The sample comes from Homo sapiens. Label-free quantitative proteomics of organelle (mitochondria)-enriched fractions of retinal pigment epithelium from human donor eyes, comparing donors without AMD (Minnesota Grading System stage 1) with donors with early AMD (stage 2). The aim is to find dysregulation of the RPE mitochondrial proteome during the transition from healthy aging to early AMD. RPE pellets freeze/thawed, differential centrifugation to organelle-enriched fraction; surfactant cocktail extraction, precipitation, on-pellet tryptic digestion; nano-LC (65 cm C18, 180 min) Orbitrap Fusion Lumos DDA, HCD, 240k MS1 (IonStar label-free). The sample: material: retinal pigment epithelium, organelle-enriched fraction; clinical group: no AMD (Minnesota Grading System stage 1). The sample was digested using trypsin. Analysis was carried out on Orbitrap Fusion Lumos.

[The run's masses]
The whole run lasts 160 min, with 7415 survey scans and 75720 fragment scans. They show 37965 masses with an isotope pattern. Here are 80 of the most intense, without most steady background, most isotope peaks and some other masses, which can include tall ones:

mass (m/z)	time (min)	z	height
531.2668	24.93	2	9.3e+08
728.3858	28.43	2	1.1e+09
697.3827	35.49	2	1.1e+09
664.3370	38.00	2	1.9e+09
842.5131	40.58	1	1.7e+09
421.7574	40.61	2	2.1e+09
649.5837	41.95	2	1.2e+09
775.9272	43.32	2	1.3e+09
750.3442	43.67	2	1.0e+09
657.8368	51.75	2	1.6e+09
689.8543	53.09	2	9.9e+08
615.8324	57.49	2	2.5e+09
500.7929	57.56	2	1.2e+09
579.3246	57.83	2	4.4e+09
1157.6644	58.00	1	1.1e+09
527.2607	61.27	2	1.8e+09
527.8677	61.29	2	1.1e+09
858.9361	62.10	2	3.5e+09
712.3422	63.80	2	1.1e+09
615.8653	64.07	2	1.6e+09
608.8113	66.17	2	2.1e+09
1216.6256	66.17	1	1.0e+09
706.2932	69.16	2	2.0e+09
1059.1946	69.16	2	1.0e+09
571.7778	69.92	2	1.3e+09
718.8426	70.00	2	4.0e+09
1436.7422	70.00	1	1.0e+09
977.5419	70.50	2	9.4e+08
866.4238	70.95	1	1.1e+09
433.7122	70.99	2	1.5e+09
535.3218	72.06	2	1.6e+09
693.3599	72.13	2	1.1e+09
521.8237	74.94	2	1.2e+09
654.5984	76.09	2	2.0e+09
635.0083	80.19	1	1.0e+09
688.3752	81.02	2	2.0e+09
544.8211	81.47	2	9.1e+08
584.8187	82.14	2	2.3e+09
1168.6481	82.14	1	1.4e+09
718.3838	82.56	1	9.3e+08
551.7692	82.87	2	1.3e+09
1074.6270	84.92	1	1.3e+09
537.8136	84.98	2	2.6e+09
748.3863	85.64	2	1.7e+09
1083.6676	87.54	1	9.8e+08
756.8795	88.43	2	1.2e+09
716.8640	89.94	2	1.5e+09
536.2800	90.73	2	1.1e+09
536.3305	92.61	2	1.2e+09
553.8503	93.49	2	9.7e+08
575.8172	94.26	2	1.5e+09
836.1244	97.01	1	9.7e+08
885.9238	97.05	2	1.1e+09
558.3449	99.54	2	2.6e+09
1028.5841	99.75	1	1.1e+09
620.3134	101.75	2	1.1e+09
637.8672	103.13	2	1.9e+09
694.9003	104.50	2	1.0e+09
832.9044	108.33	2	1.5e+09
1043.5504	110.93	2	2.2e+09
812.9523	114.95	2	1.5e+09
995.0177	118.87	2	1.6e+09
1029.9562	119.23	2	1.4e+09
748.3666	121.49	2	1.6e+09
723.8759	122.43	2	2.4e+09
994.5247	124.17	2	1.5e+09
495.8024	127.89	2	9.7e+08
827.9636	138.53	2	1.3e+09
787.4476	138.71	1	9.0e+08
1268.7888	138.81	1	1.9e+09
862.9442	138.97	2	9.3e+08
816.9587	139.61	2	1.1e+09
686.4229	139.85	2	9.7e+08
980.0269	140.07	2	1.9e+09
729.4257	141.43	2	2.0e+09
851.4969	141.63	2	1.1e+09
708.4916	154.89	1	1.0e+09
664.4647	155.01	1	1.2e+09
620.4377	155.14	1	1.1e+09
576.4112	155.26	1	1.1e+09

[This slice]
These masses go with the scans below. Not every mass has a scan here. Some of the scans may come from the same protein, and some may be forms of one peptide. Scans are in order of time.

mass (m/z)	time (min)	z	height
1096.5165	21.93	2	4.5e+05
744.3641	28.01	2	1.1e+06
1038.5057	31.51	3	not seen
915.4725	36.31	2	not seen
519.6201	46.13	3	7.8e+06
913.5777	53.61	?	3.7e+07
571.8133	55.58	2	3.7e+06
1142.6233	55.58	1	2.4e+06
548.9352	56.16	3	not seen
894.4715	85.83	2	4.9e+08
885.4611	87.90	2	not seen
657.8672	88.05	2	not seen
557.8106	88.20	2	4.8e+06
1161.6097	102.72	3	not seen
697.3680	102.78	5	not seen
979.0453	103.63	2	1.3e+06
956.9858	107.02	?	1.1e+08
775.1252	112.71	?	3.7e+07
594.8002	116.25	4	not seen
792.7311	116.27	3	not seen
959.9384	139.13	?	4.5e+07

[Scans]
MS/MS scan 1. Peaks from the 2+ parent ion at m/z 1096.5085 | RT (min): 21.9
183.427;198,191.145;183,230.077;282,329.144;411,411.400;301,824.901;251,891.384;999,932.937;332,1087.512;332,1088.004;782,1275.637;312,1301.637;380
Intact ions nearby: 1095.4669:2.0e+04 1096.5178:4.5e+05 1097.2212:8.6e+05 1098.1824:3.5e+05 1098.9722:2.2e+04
Assignment: NDVSEEKDQKKPENEMSGK (0.60)
Source protein: LIM and calponin homology domains-containing protein 1 (LIMCH1, Q9UPQ0), if the peptide is right
Peak labels:
183.427;198 ?,191.145;183 ?,230.077;282 b2+,329.144;411 b3+,411.400;301 ?,824.901;251 ?,891.384;999 y8+,932.937;332 ?,1087.512;332 precursor-H2O++,1088.004;782 precursor-NH3++,1275.637;312 y11+,1301.637;380 b11+

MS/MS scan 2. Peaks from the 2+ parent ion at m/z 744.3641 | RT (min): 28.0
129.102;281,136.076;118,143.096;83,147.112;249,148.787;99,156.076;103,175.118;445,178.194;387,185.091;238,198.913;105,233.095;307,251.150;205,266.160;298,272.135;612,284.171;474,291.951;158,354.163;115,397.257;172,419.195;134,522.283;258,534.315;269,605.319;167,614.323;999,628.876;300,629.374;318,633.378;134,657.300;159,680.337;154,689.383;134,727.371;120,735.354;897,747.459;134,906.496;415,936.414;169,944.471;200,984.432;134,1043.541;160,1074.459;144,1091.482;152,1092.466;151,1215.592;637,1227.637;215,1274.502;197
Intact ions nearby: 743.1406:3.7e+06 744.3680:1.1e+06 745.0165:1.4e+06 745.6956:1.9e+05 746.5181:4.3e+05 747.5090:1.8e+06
Assignment: EMPSHC(+57.02)LVHLHK (0.99)
Source protein: Protoporphyrinogen oxidase (PPOX, P50336)
Peak labels:
129.102;281 y1-H2O+,136.076;118 ?,143.096;83 ?,147.112;249 y1+,148.787;99 ?,156.076;103 ?,175.118;445 ?,178.194;387 ?,185.091;238 internal-PS,198.913;105 ?,233.095;307 a2+,251.150;205 internal-HL,266.160;298 y2-H2O+,272.135;612 ?,284.171;474 y2+,291.951;158 ?,354.163;115 ?,397.257;172 y3+,419.195;134 ?,522.283;258 y8++,534.315;269 y4+,605.319;167 y10-H2O++,614.323;999 y10++,628.876;300 ?,629.374;318 ?,633.378;134 y5+,657.300;159 ?,680.337;154 ?,689.383;134 ?,727.371;120 ?,735.354;897 precursor-H2O++,747.459;134 ?,906.496;415 y7+,936.414;169 b8-H2O+,944.471;200 ?,984.432;134 ?,1043.541;160 y8+,1074.459;144 ?,1091.482;152 b9+,1092.466;151 ?,1215.592;637 ?,1227.637;215 y10+,1274.502;197 ?

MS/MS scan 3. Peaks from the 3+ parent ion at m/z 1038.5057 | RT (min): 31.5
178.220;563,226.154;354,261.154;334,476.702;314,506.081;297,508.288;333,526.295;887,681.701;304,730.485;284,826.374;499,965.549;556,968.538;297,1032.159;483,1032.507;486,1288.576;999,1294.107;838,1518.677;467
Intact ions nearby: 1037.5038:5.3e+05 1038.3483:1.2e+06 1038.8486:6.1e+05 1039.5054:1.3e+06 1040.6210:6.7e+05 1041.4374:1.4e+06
Assignment: KPNSVPQELAATTEKTEPNSQEDKNDGGK as its M+1 isotope (0.60)
Source protein: LIM and calponin homology domains-containing protein 1 (LIMCH1, Q9UPQ0), if the peptide is right
Peak labels:
178.220;563 ?,226.154;354 b2+,261.154;334 y3+,476.702;314 ?,506.081;297 ?,508.288;333 b5-H2O+,526.295;887 b5+,681.701;304 ?,730.485;284 ?,826.374;499 ?,965.549;556 ?,968.538;297 ?,1032.159;483 precursor-H2O+++,1032.507;486 precursor-NH3+++,1288.576;999 y12+,1294.107;838 y24++,1518.677;467 y14+

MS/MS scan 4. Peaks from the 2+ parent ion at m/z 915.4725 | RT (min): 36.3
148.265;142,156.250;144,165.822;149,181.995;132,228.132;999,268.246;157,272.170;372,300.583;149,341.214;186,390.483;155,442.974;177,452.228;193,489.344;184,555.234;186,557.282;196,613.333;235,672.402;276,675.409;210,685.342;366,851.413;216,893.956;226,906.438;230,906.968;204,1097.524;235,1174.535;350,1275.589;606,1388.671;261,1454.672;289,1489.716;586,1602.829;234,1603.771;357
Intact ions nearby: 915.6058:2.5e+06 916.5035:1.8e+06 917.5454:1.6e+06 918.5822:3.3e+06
Assignment: VQITLTSHDC(+57.02)GELTKK (0.99)
Source protein: Pterin-4-alpha-carbinolamine dehydratase 2 (PCBD2, Q9H0N5)
Peak labels:
148.265;142 ?,156.250;144 ?,165.822;149 ?,181.995;132 ?,228.132;999 b2+,268.246;157 ?,272.170;372 ?,300.583;149 ?,341.214;186 b3+,390.483;155 ?,442.974;177 ?,452.228;193 ?,489.344;184 y4+,555.234;186 ?,557.282;196 ?,613.333;235 ?,672.402;276 ?,675.409;210 y6+,685.342;366 ?,851.413;216 ?,893.956;226 ?,906.438;230 ?,906.968;204 precursor-NH3++,1097.524;235 ?,1174.535;350 y10+,1275.589;606 y11+,1388.671;261 y12+,1454.672;289 b13+,1489.716;586 y13+,1602.829;234 y14+,1603.771;357 ?

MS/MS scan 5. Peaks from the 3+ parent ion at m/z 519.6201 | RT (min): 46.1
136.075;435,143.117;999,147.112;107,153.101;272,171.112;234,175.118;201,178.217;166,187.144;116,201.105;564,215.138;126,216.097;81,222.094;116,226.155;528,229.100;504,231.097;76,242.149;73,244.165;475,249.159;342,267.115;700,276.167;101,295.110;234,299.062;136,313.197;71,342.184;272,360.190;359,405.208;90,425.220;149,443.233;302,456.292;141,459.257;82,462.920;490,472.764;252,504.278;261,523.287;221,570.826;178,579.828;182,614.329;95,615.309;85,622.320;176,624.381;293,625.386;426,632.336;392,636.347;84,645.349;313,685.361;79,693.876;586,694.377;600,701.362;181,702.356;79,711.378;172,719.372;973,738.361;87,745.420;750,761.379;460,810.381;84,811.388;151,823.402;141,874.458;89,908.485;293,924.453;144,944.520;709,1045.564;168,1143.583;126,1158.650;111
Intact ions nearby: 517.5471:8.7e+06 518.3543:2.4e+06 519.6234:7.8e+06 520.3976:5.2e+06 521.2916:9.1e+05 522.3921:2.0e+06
Assignment: AVPMLTPKPYSQPK (0.99)
Source protein: LIM and calponin homology domains-containing protein 1 (LIMCH1, Q9UPQ0)
Peak labels:
136.075;435 Y immonium,143.117;999 a2+,147.112;107 y1+,153.101;272 b2-H2O+,171.112;234 b2+,175.118;201 ?,178.217;166 ?,187.144;116 internal-LT-CO,201.105;564 internal-PM-CO,215.138;126 internal-LT,216.097;81 internal-SQ,222.094;116 ?,226.155;528 y2-H2O+,229.100;504 internal-PM,231.097;76 ?,242.149;73 ?,244.165;475 y2+,249.159;342 ?,267.115;700 ?,276.167;101 ?,295.110;234 ?,299.062;136 ?,313.197;71 ?,342.184;272 internal-PML,360.190;359 y6++,405.208;90 ?,425.220;149 ?,443.233;302 internal-PMLT,456.292;141 ?,459.257;82 y4+,462.920;490 y12+++,472.764;252 y8++,504.278;261 ?,523.287;221 y9++,570.826;178 y10-H2O++,579.828;182 y10++,614.329;95 ?,615.309;85 ?,622.320;176 y5+,624.381;293 ?,625.386;426 ?,632.336;392 ?,636.347;84 y11-H2O++,645.349;313 y11++,685.361;79 y12-NH3++,693.876;586 y12++,694.377;600 y12++ isotope,701.362;181 y6-H2O+,702.356;79 ?,711.378;172 ?,719.372;973 y6+,738.361;87 ?,745.420;750 ?,761.379;460 ?,810.381;84 ?,811.388;151 ?,823.402;141 ?,874.458;89 ?,908.485;293 ?,924.453;144 ?,944.520;709 y8+,1045.564;168 y9+,1143.583;126 ?,1158.650;111 y10+
Likely interfering peptide: MYLQVETR [z=2] - 175.118: y1+; 276.167: y2+; 295.110: b2+; 405.208: y3+; 504.278: y4+; 632.336: y5+; 745.420: y6+; 908.485: y7+

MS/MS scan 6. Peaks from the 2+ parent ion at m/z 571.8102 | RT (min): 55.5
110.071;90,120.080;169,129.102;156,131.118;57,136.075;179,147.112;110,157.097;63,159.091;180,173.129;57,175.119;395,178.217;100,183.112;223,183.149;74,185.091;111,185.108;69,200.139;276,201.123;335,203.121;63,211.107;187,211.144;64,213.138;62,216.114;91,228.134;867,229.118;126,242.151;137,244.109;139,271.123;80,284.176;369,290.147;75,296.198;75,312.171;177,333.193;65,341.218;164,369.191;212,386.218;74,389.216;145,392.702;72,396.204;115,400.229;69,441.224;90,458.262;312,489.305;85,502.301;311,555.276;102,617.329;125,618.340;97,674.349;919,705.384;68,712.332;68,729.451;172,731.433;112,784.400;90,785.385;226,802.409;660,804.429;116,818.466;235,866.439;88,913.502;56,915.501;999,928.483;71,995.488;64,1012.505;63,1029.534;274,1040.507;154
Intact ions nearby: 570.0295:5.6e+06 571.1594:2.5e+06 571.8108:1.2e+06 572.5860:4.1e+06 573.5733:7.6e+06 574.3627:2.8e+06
Assignment: INLQGDIVDR (0.99)
Source protein: Alpha-adducin (ADD1, P35611)
Peak labels:
110.071;90 ?,120.080;169 ?,129.102;156 ?,131.118;57 ?,136.075;179 ?,147.112;110 ?,157.097;63 ?,159.091;180 ?,173.129;57 ?,175.119;395 y1+,178.217;100 ?,183.112;223 ?,183.149;74 ?,185.091;111 ?,185.108;69 ?,200.139;276 a2+,201.123;335 internal-DI-CO,203.121;63 ?,211.107;187 b2-NH3+,211.144;64 ?,213.138;62 ?,216.114;91 ?,228.134;867 b2+,229.118;126 internal-DI,242.151;137 internal-LQ,244.109;139 ?,271.123;80 ?,284.176;369 ?,290.147;75 y2+,296.198;75 ?,312.171;177 ?,333.193;65 ?,341.218;164 b3+,369.191;212 ?,386.218;74 ?,389.216;145 y3+,392.702;72 y7-H2O++,396.204;115 ?,400.229;69 ?,441.224;90 ?,458.262;312 ?,489.305;85 ?,502.301;311 y4+,555.276;102 ?,617.329;125 y5+,618.340;97 ?,674.349;919 y6+,705.384;68 ?,712.332;68 ?,729.451;172 ?,731.433;112 ?,784.400;90 y7-H2O+,785.385;226 y7-NH3+,802.409;660 y7+,804.429;116 ?,818.466;235 ?,866.439;88 ?,913.502;56 ?,915.501;999 y8+,928.483;71 ?,995.488;64 ?,1012.505;63 y9-NH3+,1029.534;274 y9+,1040.507;154 ?

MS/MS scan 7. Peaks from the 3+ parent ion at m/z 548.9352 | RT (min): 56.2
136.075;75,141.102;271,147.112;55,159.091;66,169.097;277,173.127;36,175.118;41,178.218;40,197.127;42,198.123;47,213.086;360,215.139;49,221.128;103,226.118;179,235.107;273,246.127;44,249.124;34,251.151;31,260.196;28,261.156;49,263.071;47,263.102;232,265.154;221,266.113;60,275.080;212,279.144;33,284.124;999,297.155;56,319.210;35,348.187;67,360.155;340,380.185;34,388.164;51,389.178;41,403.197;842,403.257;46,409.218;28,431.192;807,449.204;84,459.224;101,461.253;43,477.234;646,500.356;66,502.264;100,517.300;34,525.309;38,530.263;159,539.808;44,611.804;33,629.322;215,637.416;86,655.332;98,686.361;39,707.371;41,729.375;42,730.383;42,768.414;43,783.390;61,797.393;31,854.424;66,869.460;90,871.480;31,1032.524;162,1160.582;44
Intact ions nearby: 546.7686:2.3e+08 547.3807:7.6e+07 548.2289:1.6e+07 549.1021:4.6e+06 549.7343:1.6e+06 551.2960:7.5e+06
Assignment: NC(+57.02)IPQYTLGHWQK (0.90)
Source protein: Protoporphyrinogen oxidase (PPOX, P50336)
Peak labels:
136.075;75 Y immonium,141.102;271 ?,147.112;55 y1+,159.091;66 W immonium,169.097;277 ?,173.127;36 ?,175.118;41 ?,178.218;40 ?,197.127;42 ?,198.123;47 ?,213.086;360 ?,215.139;49 ?,221.128;103 ?,226.118;179 ?,235.107;273 ?,246.127;44 ?,249.124;34 ?,251.151;31 ?,260.196;28 ?,261.156;49 ?,263.071;47 ?,263.102;232 ?,265.154;221 ?,266.113;60 ?,275.080;212 b2+,279.144;33 ?,284.124;999 ?,297.155;56 ?,319.210;35 ?,348.187;67 ?,360.155;340 ?,380.185;34 ?,388.164;51 b3+,389.178;41 ?,403.197;842 ?,403.257;46 ?,409.218;28 ?,431.192;807 ?,449.204;84 ?,459.224;101 ?,461.253;43 y3+,477.234;646 ?,500.356;66 ?,502.264;100 ?,517.300;34 ?,525.309;38 ?,530.263;159 ?,539.808;44 ?,611.804;33 ?,629.322;215 y10++,637.416;86 ?,655.332;98 y5+,686.361;39 ?,707.371;41 ?,729.375;42 ?,730.383;42 ?,768.414;43 y6+,783.390;61 ?,797.393;31 ?,854.424;66 ?,869.460;90 y7+,871.480;31 ?,1032.524;162 y8+,1160.582;44 y9+

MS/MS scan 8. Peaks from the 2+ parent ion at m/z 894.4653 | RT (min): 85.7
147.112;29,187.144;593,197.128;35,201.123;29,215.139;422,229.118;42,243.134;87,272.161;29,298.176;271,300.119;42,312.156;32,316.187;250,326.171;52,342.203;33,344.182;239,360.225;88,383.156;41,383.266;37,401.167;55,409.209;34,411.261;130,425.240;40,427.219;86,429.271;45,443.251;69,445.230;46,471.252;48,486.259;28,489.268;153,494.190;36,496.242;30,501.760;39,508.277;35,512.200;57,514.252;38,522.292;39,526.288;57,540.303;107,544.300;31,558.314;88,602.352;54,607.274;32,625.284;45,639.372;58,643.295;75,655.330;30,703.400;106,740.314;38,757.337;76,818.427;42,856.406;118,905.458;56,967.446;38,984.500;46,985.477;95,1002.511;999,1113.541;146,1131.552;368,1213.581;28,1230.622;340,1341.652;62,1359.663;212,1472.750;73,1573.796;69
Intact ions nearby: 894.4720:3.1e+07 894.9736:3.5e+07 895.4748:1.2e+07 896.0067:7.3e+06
Assignment: TITLEVEPSDTIENVK (0.99)
Source protein: Ubiquitin-ribosomal protein eL40 fusion protein (UBA52, P62987) (or a close relative)
Peak labels:
147.112;29 y1+,187.144;593 a2+,197.128;35 b2-H2O+,201.123;29 internal-EV-CO,215.139;422 b2+,229.118;42 internal-EV,243.134;87 internal-LE,272.161;29 ?,298.176;271 b3-H2O+,300.119;42 internal-PSD,312.156;32 ?,316.187;250 b3+,326.171;52 internal-VEP,342.203;33 internal-LEV,344.182;239 internal-TLE,360.225;88 y3+,383.156;41 ?,383.266;37 ?,401.167;55 internal-PSDT,409.209;34 ?,411.261;130 b4-H2O+,425.240;40 ?,427.219;86 ?,429.271;45 b4+,443.251;69 internal-TLEV,445.230;46 ?,471.252;48 y4-H2O+,486.259;28 ?,489.268;153 y4+,494.190;36 ?,496.242;30 ?,501.760;39 y9++,508.277;35 ?,512.200;57 ?,514.252;38 internal-PSDTI,522.292;39 ?,526.288;57 ?,540.303;107 b5-H2O+,544.300;31 ?,558.314;88 b5+,602.352;54 y5+,607.274;32 ?,625.284;45 ?,639.372;58 b6-H2O+,643.295;75 internal-PSDTIE,655.330;30 ?,703.400;106 y6+,740.314;38 ?,757.337;76 ?,818.427;42 y7+,856.406;118 ?,905.458;56 y8+,967.446;38 ?,984.500;46 y9-H2O+,985.477;95 y9-NH3+,1002.511;999 y9+,1113.541;146 y10-H2O+,1131.552;368 y10+,1213.581;28 ?,1230.622;340 y11+,1341.652;62 y12-H2O+,1359.663;212 y12+,1472.750;73 y13+,1573.796;69 y14+

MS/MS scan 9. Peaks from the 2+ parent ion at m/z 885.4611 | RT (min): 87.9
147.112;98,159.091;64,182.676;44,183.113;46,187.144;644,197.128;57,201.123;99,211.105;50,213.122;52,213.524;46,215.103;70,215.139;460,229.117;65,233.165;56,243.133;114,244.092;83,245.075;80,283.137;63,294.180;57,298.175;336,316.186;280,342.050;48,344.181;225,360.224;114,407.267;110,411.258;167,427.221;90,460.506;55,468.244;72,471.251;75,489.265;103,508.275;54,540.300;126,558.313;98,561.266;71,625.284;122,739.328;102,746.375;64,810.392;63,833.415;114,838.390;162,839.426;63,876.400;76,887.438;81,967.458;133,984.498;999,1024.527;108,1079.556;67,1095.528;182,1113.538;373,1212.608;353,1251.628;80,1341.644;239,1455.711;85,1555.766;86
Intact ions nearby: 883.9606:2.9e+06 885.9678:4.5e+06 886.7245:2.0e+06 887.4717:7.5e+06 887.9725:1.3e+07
Relative to scan 8, the neutral mass is about 18.01 Da lighter. Recurring here: scan 8's b2+, b3+, b5+, y1+, y3+ and y4+. Shifted by that mass: that scan's y8+ to 887.438, y9+ to 984.498, y10+ to 1113.538, y11+ to 1212.608, y12+ to 1341.644.
Assignment: TITLEVEPSD(-18.01)TIENVK (0.55) / TITLEVEPSDT(-18.01)IENVK (0.20) / TITLEVEPS(-18.01)DTIENVK (0.15)
Same sequence; the site is what is uncertain.
Source protein: Ubiquitin-ribosomal protein eL40 fusion protein (UBA52, P62987) (or a close relative)
Peak labels (first sequence):
147.112;98 y1+,159.091;64 ?,182.676;44 ?,183.113;46 ?,187.144;644 a2+,197.128;57 b2-H2O+,201.123;99 internal-EV-CO,211.105;50 internal-EV-H2O,213.122;52 ?,213.524;46 ?,215.103;70 ?,215.139;460 b2+,229.117;65 internal-EV,233.165;56 ?,243.133;114 internal-LE,244.092;83 internal-EN,245.075;80 ?,283.137;63 ?,294.180;57 ?,298.175;336 b3-H2O+,316.186;280 b3+,342.050;48 ?,344.181;225 internal-TLE,360.224;114 y3+,407.267;110 ?,411.258;167 b4-H2O+,427.221;90 ?,460.506;55 ?,468.244;72 ?,471.251;75 y4-H2O+,489.265;103 y4+,508.275;54 ?,540.300;126 b5-H2O+,558.313;98 b5+,561.266;71 ?,625.284;122 internal-PSD(-18.01)TIE,739.328;102 ?,746.375;64 ?,810.392;63 ?,833.415;114 ?,838.390;162 ?,839.426;63 ?,876.400;76 ?,887.438;81 y8+,967.458;133 ?,984.498;999 y9+,1024.527;108 ?,1079.556;67 ?,1095.528;182 y10-H2O+,1113.538;373 y10+,1212.608;353 y11+,1251.628;80 ?,1341.644;239 y12+,1455.711;85 ?,1555.766;86 ?

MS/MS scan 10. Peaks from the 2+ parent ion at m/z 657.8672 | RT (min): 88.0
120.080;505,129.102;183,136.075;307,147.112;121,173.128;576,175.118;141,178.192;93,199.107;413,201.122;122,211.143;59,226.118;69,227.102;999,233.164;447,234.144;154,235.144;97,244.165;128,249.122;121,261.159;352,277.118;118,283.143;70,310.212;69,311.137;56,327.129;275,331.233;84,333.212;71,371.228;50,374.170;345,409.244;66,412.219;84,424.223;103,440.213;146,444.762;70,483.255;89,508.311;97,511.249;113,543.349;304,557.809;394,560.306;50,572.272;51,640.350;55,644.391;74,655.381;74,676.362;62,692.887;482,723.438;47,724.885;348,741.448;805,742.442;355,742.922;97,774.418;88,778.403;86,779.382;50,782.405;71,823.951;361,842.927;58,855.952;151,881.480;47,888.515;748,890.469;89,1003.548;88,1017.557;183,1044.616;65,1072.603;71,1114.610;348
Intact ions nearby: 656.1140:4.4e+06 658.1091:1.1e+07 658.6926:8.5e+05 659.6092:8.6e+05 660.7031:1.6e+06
Assignment: TVPEFPTPLVSK (0.99)
Source protein: Inward rectifier potassium channel 13 (KCNJ13, O60928)
Peak labels:
120.080;505 F immonium,129.102;183 y1-H2O+,136.075;307 ?,147.112;121 y1+,173.128;576 a2+,175.118;141 ?,178.192;93 ?,199.107;413 ?,201.122;122 b2+,211.143;59 ?,226.118;69 ?,227.102;999 ?,233.164;447 ?,234.144;154 y2+,235.144;97 ?,244.165;128 ?,249.122;121 ?,261.159;352 ?,277.118;118 ?,283.143;70 ?,310.212;69 internal-PLV,311.137;56 ?,327.129;275 ?,331.233;84 ?,333.212;71 y3+,371.228;50 y7++,374.170;345 internal-PEF,409.244;66 internal-PTPL,412.219;84 ?,424.223;103 ?,440.213;146 ?,444.762;70 y8++,483.255;89 ?,508.311;97 internal-PTPLV,511.249;113 ?,543.349;304 y5+,557.809;394 y10++,560.306;50 ?,572.272;51 internal-PEFPT,640.350;55 ?,644.391;74 y6+,655.381;74 ?,676.362;62 ?,692.887;482 ?,723.438;47 y7-H2O+,724.885;348 ?,741.448;805 y7+,742.442;355 ?,742.922;97 ?,774.418;88 ?,778.403;86 ?,779.382;50 ?,782.405;71 ?,823.951;361 ?,842.927;58 ?,855.952;151 ?,881.480;47 ?,888.515;748 y8+,890.469;89 ?,1003.548;88 ?,1017.557;183 y9+,1044.616;65 ?,1072.603;71 ?,1114.610;348 y10+

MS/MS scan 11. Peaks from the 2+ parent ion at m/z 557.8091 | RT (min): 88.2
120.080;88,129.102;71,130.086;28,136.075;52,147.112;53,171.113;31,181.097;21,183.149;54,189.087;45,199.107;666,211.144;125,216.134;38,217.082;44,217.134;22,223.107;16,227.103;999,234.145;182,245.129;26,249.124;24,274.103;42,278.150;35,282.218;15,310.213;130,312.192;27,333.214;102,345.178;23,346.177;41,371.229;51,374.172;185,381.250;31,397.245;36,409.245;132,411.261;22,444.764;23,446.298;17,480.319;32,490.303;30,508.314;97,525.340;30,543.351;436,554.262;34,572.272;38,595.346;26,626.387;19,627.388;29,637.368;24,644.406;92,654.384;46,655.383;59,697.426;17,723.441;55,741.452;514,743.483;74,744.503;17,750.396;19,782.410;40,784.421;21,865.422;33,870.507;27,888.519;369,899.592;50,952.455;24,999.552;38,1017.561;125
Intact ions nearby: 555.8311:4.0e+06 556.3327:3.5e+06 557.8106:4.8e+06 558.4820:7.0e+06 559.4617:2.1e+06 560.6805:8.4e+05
Relative to scan 10, the neutral mass is about 200.12 Da lighter. Recurring here: that scan's y2+, y3+, y5+, y7+, y7++, y8+, y8++ and y9+.
Assignment: PEFPTPLVSK (0.99)
Source protein: Inward rectifier potassium channel 13 (KCNJ13, O60928)
Peak labels:
120.080;88 F immonium,129.102;71 y1-H2O+,130.086;28 y1-NH3+,136.075;52 ?,147.112;53 y1+,171.113;31 ?,181.097;21 ?,183.149;54 internal-PL-CO,189.087;45 ?,199.107;666 a2+,211.144;125 internal-PL,216.134;38 y2-H2O+,217.082;44 ?,217.134;22 internal-FP-CO,223.107;16 ?,227.103;999 b2+,234.145;182 y2+,245.129;26 internal-FP,249.124;24 ?,274.103;42 ?,278.150;35 ?,282.218;15 ?,310.213;130 internal-PLV,312.192;27 internal-TPL,333.214;102 y3+,345.178;23 ?,346.177;41 a3+,371.229;51 y7++,374.172;185 b3+,381.250;31 ?,397.245;36 internal-PLVS,409.245;132 internal-PTPL,411.261;22 internal-TPLV,444.764;23 y8++,446.298;17 y4+,480.319;32 ?,490.303;30 ?,508.314;97 internal-PTPLV,525.340;30 y5-H2O+,543.351;436 y5+,554.262;34 b5-H2O+,572.272;38 b5+,595.346;26 internal-PTPLVS,626.387;19 y6-H2O+,627.388;29 ?,637.368;24 ?,644.406;92 ?,654.384;46 ?,655.383;59 ?,697.426;17 ?,723.441;55 y7-H2O+,741.452;514 y7+,743.483;74 ?,744.503;17 ?,750.396;19 ?,782.410;40 b7+,784.421;21 ?,865.422;33 ?,870.507;27 y8-H2O+,888.519;369 y8+,899.592;50 ?,952.455;24 ?,999.552;38 y9-H2O+,1017.561;125 y9+

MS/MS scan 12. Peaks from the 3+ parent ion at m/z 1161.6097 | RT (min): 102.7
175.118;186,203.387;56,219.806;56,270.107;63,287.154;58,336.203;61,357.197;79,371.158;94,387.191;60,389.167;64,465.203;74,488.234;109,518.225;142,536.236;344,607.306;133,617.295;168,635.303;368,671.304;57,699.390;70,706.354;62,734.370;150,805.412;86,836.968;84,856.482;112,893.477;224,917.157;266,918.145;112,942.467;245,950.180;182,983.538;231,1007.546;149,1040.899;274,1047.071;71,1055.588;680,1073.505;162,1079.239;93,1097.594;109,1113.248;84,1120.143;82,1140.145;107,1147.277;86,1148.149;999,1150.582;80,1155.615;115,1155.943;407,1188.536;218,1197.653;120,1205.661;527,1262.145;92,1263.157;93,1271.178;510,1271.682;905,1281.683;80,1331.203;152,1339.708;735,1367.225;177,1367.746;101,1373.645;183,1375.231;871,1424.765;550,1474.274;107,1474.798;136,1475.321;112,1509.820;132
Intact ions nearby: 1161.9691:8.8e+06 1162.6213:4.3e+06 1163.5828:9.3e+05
Assignment: FTDTAVVAHMDGKPNLIFQVANTRPSPLTSVR (0.90)
Source protein: Inward rectifier potassium channel 13 (KCNJ13, O60928)
Peak labels:
175.118;186 y1+,203.387;56 ?,219.806;56 ?,270.107;63 ?,287.154;58 ?,336.203;61 ?,357.197;79 ?,371.158;94 ?,387.191;60 ?,389.167;64 internal-TDTA,465.203;74 b4+,488.234;109 ?,518.225;142 b5-H2O+,536.236;344 b5+,607.306;133 a6+,617.295;168 b6-H2O+,635.303;368 b6+,671.304;57 ?,699.390;70 y13++,706.354;62 ?,734.370;150 b7+,805.412;86 b8+,836.968;84 y15++,856.482;112 y8+,893.477;224 ?,917.157;266 ?,918.145;112 ?,942.467;245 b9+,950.180;182 ?,983.538;231 ?,1007.546;149 ?,1040.899;274 ?,1047.071;71 y19-NH3++,1055.588;680 y19++,1073.505;162 b10+,1079.239;93 ?,1097.594;109 ?,1113.248;84 ?,1120.143;82 ?,1140.145;107 ?,1147.277;86 ?,1148.149;999 y21++,1150.582;80 ?,1155.615;115 precursor-H2O+++,1155.943;407 precursor-NH3+++,1188.536;218 b11+,1197.653;120 ?,1205.661;527 y22++,1262.145;92 ?,1263.157;93 ?,1271.178;510 y23++,1271.682;905 y23++ isotope,1281.683;80 y12-NH3+,1331.203;152 y24-NH3++,1339.708;735 y24++,1367.225;177 ?,1367.746;101 ?,1373.645;183 b13+,1375.231;871 y25++,1424.765;550 y26++,1474.274;107 ?,1474.798;136 ?,1475.321;112 ?,1509.820;132 y28++

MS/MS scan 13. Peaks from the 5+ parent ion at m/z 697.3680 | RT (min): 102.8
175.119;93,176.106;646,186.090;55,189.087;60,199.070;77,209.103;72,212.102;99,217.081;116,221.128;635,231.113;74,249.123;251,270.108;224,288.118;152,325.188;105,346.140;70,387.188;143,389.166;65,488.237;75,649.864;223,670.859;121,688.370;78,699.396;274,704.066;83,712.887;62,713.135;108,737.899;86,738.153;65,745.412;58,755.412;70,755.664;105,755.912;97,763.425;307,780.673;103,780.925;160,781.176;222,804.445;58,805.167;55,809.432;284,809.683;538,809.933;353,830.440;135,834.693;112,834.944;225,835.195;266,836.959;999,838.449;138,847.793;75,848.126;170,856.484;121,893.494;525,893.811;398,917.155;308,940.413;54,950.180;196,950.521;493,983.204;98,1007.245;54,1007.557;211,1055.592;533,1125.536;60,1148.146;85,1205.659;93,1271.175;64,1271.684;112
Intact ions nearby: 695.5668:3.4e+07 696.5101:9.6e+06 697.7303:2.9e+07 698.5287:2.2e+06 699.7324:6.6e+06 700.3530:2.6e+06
Same neutral mass as scan 12, in a different charge state and at about the same time. Shared peaks include that scan's y1+, y8+, y13++, y15++, y19++, y21++, y22++ and y23++.
Assignment: FTDTAVVAHMDGKPNLIFQVANTRPSPLTSVR (0.90)
Source protein: Inward rectifier potassium channel 13 (KCNJ13, O60928)
Peak labels:
175.119;93 y1+,176.106;646 ?,186.090;55 ?,189.087;60 internal-TS,199.070;77 internal-TD-H2O,209.103;72 internal-AH,212.102;99 internal-PN,217.081;116 internal-TD,221.128;635 a2+,231.113;74 b2-H2O+,249.123;251 b2+,270.108;224 internal-DTA-H2O,288.118;152 internal-DTA,325.188;105 internal-PNL,346.140;70 b3-H2O+,387.188;143 internal-DTAV,389.166;65 internal-TDTA,488.237;75 ?,649.864;223 y12++,670.859;121 ?,688.370;78 ?,699.396;274 y13++,704.066;83 y19+++,712.887;62 ?,713.135;108 ?,737.899;86 ?,738.153;65 ?,745.412;58 ?,755.412;70 ?,755.664;105 ?,755.912;97 ?,763.425;307 y14++,780.673;103 ?,780.925;160 ?,781.176;222 ?,804.445;58 ?,805.167;55 ?,809.432;284 ?,809.683;538 ?,809.933;353 ?,830.440;135 ?,834.693;112 ?,834.944;225 ?,835.195;266 ?,836.959;999 y15++,838.449;138 ?,847.793;75 y23+++,848.126;170 y23+++ isotope,856.484;121 y8+,893.494;525 y16++,893.811;398 ?,917.155;308 y25+++,940.413;54 ?,950.180;196 y26+++,950.521;493 y26+++ isotope,983.204;98 y27+++,1007.245;54 ?,1007.557;211 ?,1055.592;533 y19++,1125.536;60 ?,1148.146;85 y21++,1205.659;93 y22++,1271.175;64 y23++,1271.684;112 y23++ isotope

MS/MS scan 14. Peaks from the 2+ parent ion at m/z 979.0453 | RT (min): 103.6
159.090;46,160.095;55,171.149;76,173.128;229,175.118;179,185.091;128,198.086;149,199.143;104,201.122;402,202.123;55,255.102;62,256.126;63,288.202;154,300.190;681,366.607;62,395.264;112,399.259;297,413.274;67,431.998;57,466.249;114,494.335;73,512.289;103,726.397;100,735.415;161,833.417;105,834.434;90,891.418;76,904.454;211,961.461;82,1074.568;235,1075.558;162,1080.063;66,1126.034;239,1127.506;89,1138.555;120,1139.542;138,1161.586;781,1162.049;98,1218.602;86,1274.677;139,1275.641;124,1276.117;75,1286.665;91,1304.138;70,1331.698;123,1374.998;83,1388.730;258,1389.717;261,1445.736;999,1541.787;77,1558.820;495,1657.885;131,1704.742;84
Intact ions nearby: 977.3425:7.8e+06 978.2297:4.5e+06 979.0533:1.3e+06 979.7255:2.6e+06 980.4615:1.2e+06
Assignment: TVVVLGGGISGLAASYHLSR (0.99)
Source protein: Protoporphyrinogen oxidase (PPOX, P50336)
Peak labels:
159.090;46 ?,160.095;55 ?,171.149;76 internal-VV-CO,173.128;229 a2+,175.118;179 y1+,185.091;128 ?,198.086;149 ?,199.143;104 internal-VV,201.122;402 b2+,202.123;55 b2+ isotope,255.102;62 ?,256.126;63 ?,288.202;154 ?,300.190;681 b3+,366.607;62 ?,395.264;112 ?,399.259;297 b4+,413.274;67 ?,431.998;57 ?,466.249;114 ?,494.335;73 b5-H2O+,512.289;103 y4+,726.397;100 ?,735.415;161 ?,833.417;105 y7+,834.434;90 ?,891.418;76 ?,904.454;211 y8+,961.461;82 ?,1074.568;235 y10+,1075.558;162 ?,1080.063;66 ?,1126.034;239 ?,1127.506;89 ?,1138.555;120 ?,1139.542;138 ?,1161.586;781 y11+,1162.049;98 ?,1218.602;86 ?,1274.677;139 y12+,1275.641;124 ?,1276.117;75 ?,1286.665;91 ?,1304.138;70 ?,1331.698;123 y13+,1374.998;83 ?,1388.730;258 y14+,1389.717;261 ?,1445.736;999 y15+,1541.787;77 y16-NH3+,1558.820;495 y16+,1657.885;131 y17+,1704.742;84 ?

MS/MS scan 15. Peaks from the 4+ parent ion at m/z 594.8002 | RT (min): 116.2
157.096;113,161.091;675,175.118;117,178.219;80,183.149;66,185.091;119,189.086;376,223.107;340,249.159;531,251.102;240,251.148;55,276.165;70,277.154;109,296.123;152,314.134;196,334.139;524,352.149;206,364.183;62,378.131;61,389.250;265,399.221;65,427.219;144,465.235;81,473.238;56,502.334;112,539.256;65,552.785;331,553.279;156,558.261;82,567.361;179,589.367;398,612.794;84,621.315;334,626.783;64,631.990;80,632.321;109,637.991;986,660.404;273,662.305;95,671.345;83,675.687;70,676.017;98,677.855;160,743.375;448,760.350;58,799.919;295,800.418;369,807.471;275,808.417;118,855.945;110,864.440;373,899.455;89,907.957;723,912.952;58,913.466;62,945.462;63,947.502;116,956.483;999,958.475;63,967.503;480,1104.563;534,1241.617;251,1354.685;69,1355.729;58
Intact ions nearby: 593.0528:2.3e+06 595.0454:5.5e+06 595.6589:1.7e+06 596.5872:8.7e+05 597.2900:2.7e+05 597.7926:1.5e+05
Assignment: TSYLPSEIMLHHC(+57.02)FASLLTR (0.99)
Source protein: Inward rectifier potassium channel 13 (KCNJ13, O60928)
Peak labels:
157.096;113 internal-PS-CO,161.091;675 a2+,175.118;117 y1+,178.219;80 ?,183.149;66 ?,185.091;119 internal-PS,189.086;376 b2+,223.107;340 internal-SY-CO,249.159;531 internal-YL-CO,251.102;240 internal-SY,251.148;55 internal-LH,276.165;70 y2+,277.154;109 internal-YL,296.123;152 internal-PSE-H2O,314.134;196 internal-PSE,334.139;524 b3-H2O+,352.149;206 b3+,364.183;62 ?,378.131;61 ?,389.250;265 y3+,399.221;65 ?,427.219;144 internal-LPSE,465.235;81 b4+,473.238;56 ?,502.334;112 y4+,539.256;65 ?,552.785;331 y9++,553.279;156 ?,558.261;82 internal-PSEIM,567.361;179 ?,589.367;398 y5+,612.794;84 y10-NH3++,621.315;334 y10++,626.783;64 ?,631.990;80 ?,632.321;109 ?,637.991;986 y16+++,660.404;273 y6+,662.305;95 ?,671.345;83 internal-PSEIML,675.687;70 y17+++,676.017;98 y17+++ isotope,677.855;160 y11++,743.375;448 y12++,760.350;58 b7-H2O+,799.919;295 y13++,800.418;369 y13++ isotope,807.471;275 y7+,808.417;118 ?,855.945;110 ?,864.440;373 y14++,899.455;89 ?,907.957;723 y15++,912.952;58 ?,913.466;62 ?,945.462;63 ?,947.502;116 ?,956.483;999 y16++,958.475;63 ?,967.503;480 y8+,1104.563;534 y9+,1241.617;251 y10+,1354.685;69 ?,1355.729;58 ?

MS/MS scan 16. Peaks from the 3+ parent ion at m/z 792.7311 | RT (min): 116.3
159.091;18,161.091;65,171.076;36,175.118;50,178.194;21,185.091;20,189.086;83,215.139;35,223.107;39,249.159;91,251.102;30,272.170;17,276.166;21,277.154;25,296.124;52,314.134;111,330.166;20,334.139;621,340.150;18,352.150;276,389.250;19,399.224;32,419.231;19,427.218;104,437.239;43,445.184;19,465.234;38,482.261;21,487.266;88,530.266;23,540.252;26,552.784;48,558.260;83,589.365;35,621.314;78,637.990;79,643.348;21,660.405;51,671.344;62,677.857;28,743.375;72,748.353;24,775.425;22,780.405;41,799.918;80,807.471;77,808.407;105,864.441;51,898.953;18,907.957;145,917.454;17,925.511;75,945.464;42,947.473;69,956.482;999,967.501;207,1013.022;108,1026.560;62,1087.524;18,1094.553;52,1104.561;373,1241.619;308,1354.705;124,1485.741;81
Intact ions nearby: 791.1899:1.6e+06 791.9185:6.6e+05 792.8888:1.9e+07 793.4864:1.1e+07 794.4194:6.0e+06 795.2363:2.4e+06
Same neutral mass as scan 15, at another charge and at about the same time. Recurring here: that scan's y10+, y10++, y11++, y12++, y13++, y14++, y15++ and y16++.
Assignment: TSYLPSEIMLHHC(+57.02)FASLLTR (0.99)
Source protein: Inward rectifier potassium channel 13 (KCNJ13, O60928)
Peak labels:
159.091;18 ?,161.091;65 a2+,171.076;36 b2-H2O+,175.118;50 y1+,178.194;21 ?,185.091;20 internal-PS,189.086;83 b2+,215.139;35 internal-LT,223.107;39 internal-SY-CO,249.159;91 internal-YL-CO,251.102;30 internal-SY,272.170;17 ?,276.166;21 y2+,277.154;25 internal-YL,296.124;52 internal-PSE-H2O,314.134;111 internal-PSE,330.166;20 internal-SEI,334.139;621 b3-H2O+,340.150;18 ?,352.150;276 b3+,389.250;19 y3+,399.224;32 ?,419.231;19 internal-FASL,427.218;104 internal-LPSE,437.239;43 a4+,445.184;19 ?,465.234;38 b4+,482.261;21 ?,487.266;88 ?,530.266;23 ?,540.252;26 ?,552.784;48 y9++,558.260;83 internal-PSEIM,589.365;35 y5+,621.314;78 y10++,637.990;79 ?,643.348;21 ?,660.405;51 y6+,671.344;62 internal-PSEIML,677.857;28 y11++,743.375;72 y12++,748.353;24 ?,775.425;22 ?,780.405;41 ?,799.918;80 y13++,807.471;77 y7+,808.407;105 ?,864.441;51 y14++,898.953;18 y15-H2O++,907.957;145 y15++,917.454;17 ?,925.511;75 ?,945.464;42 ?,947.473;69 y16-H2O++,956.482;999 y16++,967.501;207 y8+,1013.022;108 y17++,1026.560;62 ?,1087.524;18 ?,1094.553;52 y18++,1104.561;373 y9+,1241.619;308 y10+,1354.705;124 y11+,1485.741;81 y12+

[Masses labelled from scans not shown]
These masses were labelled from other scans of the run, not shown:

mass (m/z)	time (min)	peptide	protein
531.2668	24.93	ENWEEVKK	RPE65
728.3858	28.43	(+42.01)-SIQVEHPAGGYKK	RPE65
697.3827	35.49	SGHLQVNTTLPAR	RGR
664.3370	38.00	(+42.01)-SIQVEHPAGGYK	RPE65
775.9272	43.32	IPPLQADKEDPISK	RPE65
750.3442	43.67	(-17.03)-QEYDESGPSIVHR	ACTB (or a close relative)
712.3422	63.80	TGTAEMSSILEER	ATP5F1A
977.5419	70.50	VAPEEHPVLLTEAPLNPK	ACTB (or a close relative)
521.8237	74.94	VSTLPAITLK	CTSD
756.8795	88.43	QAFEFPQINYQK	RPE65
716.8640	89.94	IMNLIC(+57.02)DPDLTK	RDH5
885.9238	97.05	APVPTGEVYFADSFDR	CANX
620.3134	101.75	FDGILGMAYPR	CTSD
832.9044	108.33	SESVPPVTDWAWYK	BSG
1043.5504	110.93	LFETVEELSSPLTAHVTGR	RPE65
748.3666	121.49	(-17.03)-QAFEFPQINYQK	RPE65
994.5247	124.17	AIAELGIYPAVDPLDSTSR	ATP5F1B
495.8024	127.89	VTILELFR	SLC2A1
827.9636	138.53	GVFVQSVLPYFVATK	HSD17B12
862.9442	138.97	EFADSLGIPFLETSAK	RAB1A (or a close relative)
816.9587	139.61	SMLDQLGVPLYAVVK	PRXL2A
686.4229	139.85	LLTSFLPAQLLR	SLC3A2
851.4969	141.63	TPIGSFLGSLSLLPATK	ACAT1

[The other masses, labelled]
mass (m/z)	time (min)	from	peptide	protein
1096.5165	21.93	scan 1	NDVSEEKDQKKPENEMSGK (uncertain)	LIMCH1, if the peptide is right
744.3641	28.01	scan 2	EMPSHC(+57.02)LVHLHK	PPOX
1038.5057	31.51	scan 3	KPNSVPQELAATTEKTEPNSQEDKNDGGK as its M+1 isotope (uncertain)	LIMCH1, if the peptide is right
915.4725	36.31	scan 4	VQITLTSHDC(+57.02)GELTKK	PCBD2
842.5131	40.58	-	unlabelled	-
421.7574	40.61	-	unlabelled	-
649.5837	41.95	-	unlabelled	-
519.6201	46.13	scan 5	AVPMLTPKPYSQPK	LIMCH1
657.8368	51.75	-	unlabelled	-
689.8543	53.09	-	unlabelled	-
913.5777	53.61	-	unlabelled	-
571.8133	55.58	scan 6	INLQGDIVDR	ADD1
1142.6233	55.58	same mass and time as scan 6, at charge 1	INLQGDIVDR	ADD1
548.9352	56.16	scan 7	NC(+57.02)IPQYTLGHWQK	PPOX
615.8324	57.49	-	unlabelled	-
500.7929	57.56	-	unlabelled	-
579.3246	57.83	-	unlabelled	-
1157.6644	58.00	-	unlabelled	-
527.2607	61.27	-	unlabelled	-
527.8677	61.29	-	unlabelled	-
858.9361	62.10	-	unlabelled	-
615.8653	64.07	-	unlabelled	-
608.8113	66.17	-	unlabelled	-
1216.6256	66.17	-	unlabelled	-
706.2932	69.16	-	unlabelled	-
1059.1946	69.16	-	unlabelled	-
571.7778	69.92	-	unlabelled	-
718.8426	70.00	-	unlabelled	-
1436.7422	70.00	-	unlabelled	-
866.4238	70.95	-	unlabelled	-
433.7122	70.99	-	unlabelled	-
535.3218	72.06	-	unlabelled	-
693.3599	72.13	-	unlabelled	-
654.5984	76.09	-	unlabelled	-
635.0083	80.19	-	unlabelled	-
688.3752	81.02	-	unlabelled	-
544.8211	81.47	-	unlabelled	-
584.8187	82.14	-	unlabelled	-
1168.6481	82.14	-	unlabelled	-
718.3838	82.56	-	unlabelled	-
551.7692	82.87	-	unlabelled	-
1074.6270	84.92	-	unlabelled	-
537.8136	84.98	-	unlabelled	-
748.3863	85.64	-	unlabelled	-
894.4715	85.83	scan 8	TITLEVEPSDTIENVK	UBA52 (or a close relative)
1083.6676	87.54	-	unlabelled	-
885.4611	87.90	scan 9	TITLEVEPSD(-18.01)TIENVK (site uncertain)	UBA52 (or a close relative)
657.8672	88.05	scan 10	TVPEFPTPLVSK	KCNJ13
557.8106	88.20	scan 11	PEFPTPLVSK	KCNJ13
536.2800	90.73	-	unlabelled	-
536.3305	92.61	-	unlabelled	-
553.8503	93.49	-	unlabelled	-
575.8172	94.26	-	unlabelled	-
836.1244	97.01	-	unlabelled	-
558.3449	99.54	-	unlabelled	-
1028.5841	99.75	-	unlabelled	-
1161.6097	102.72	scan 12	FTDTAVVAHMDGKPNLIFQVANTRPSPLTSVR	KCNJ13
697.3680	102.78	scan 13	FTDTAVVAHMDGKPNLIFQVANTRPSPLTSVR	KCNJ13
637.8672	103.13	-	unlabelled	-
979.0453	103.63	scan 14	TVVVLGGGISGLAASYHLSR	PPOX
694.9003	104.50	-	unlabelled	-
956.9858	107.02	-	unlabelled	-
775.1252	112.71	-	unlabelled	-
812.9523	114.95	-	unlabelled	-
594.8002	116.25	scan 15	TSYLPSEIMLHHC(+57.02)FASLLTR	KCNJ13
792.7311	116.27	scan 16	TSYLPSEIMLHHC(+57.02)FASLLTR	KCNJ13
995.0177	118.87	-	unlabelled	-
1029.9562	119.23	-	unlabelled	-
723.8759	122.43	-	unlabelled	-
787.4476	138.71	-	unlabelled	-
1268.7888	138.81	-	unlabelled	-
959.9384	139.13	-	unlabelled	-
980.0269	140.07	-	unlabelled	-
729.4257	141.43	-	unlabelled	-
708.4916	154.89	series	likely an ethoxylated polymer, in a series with steps of C2H4O	-
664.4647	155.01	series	likely an ethoxylated polymer, in a series with steps of C2H4O	-
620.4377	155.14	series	likely an ethoxylated polymer, in a series with steps of C2H4O	-
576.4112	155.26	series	likely an ethoxylated polymer, in a series with steps of C2H4O	-

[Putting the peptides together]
- Scans 2, 7 and 14: 3 peptides of Protoporphyrinogen oxidase (PPOX, P50336). These scans cover residues 4-23 and 405-429 of its 477 residues.
- Scans 10, 11, 12, 13, 15 and 16: 4 peptides of Inward rectifier potassium channel 13 (KCNJ13, O60928). These scans cover residues 172-203, 286-305 and 321-332 of its 360 residues.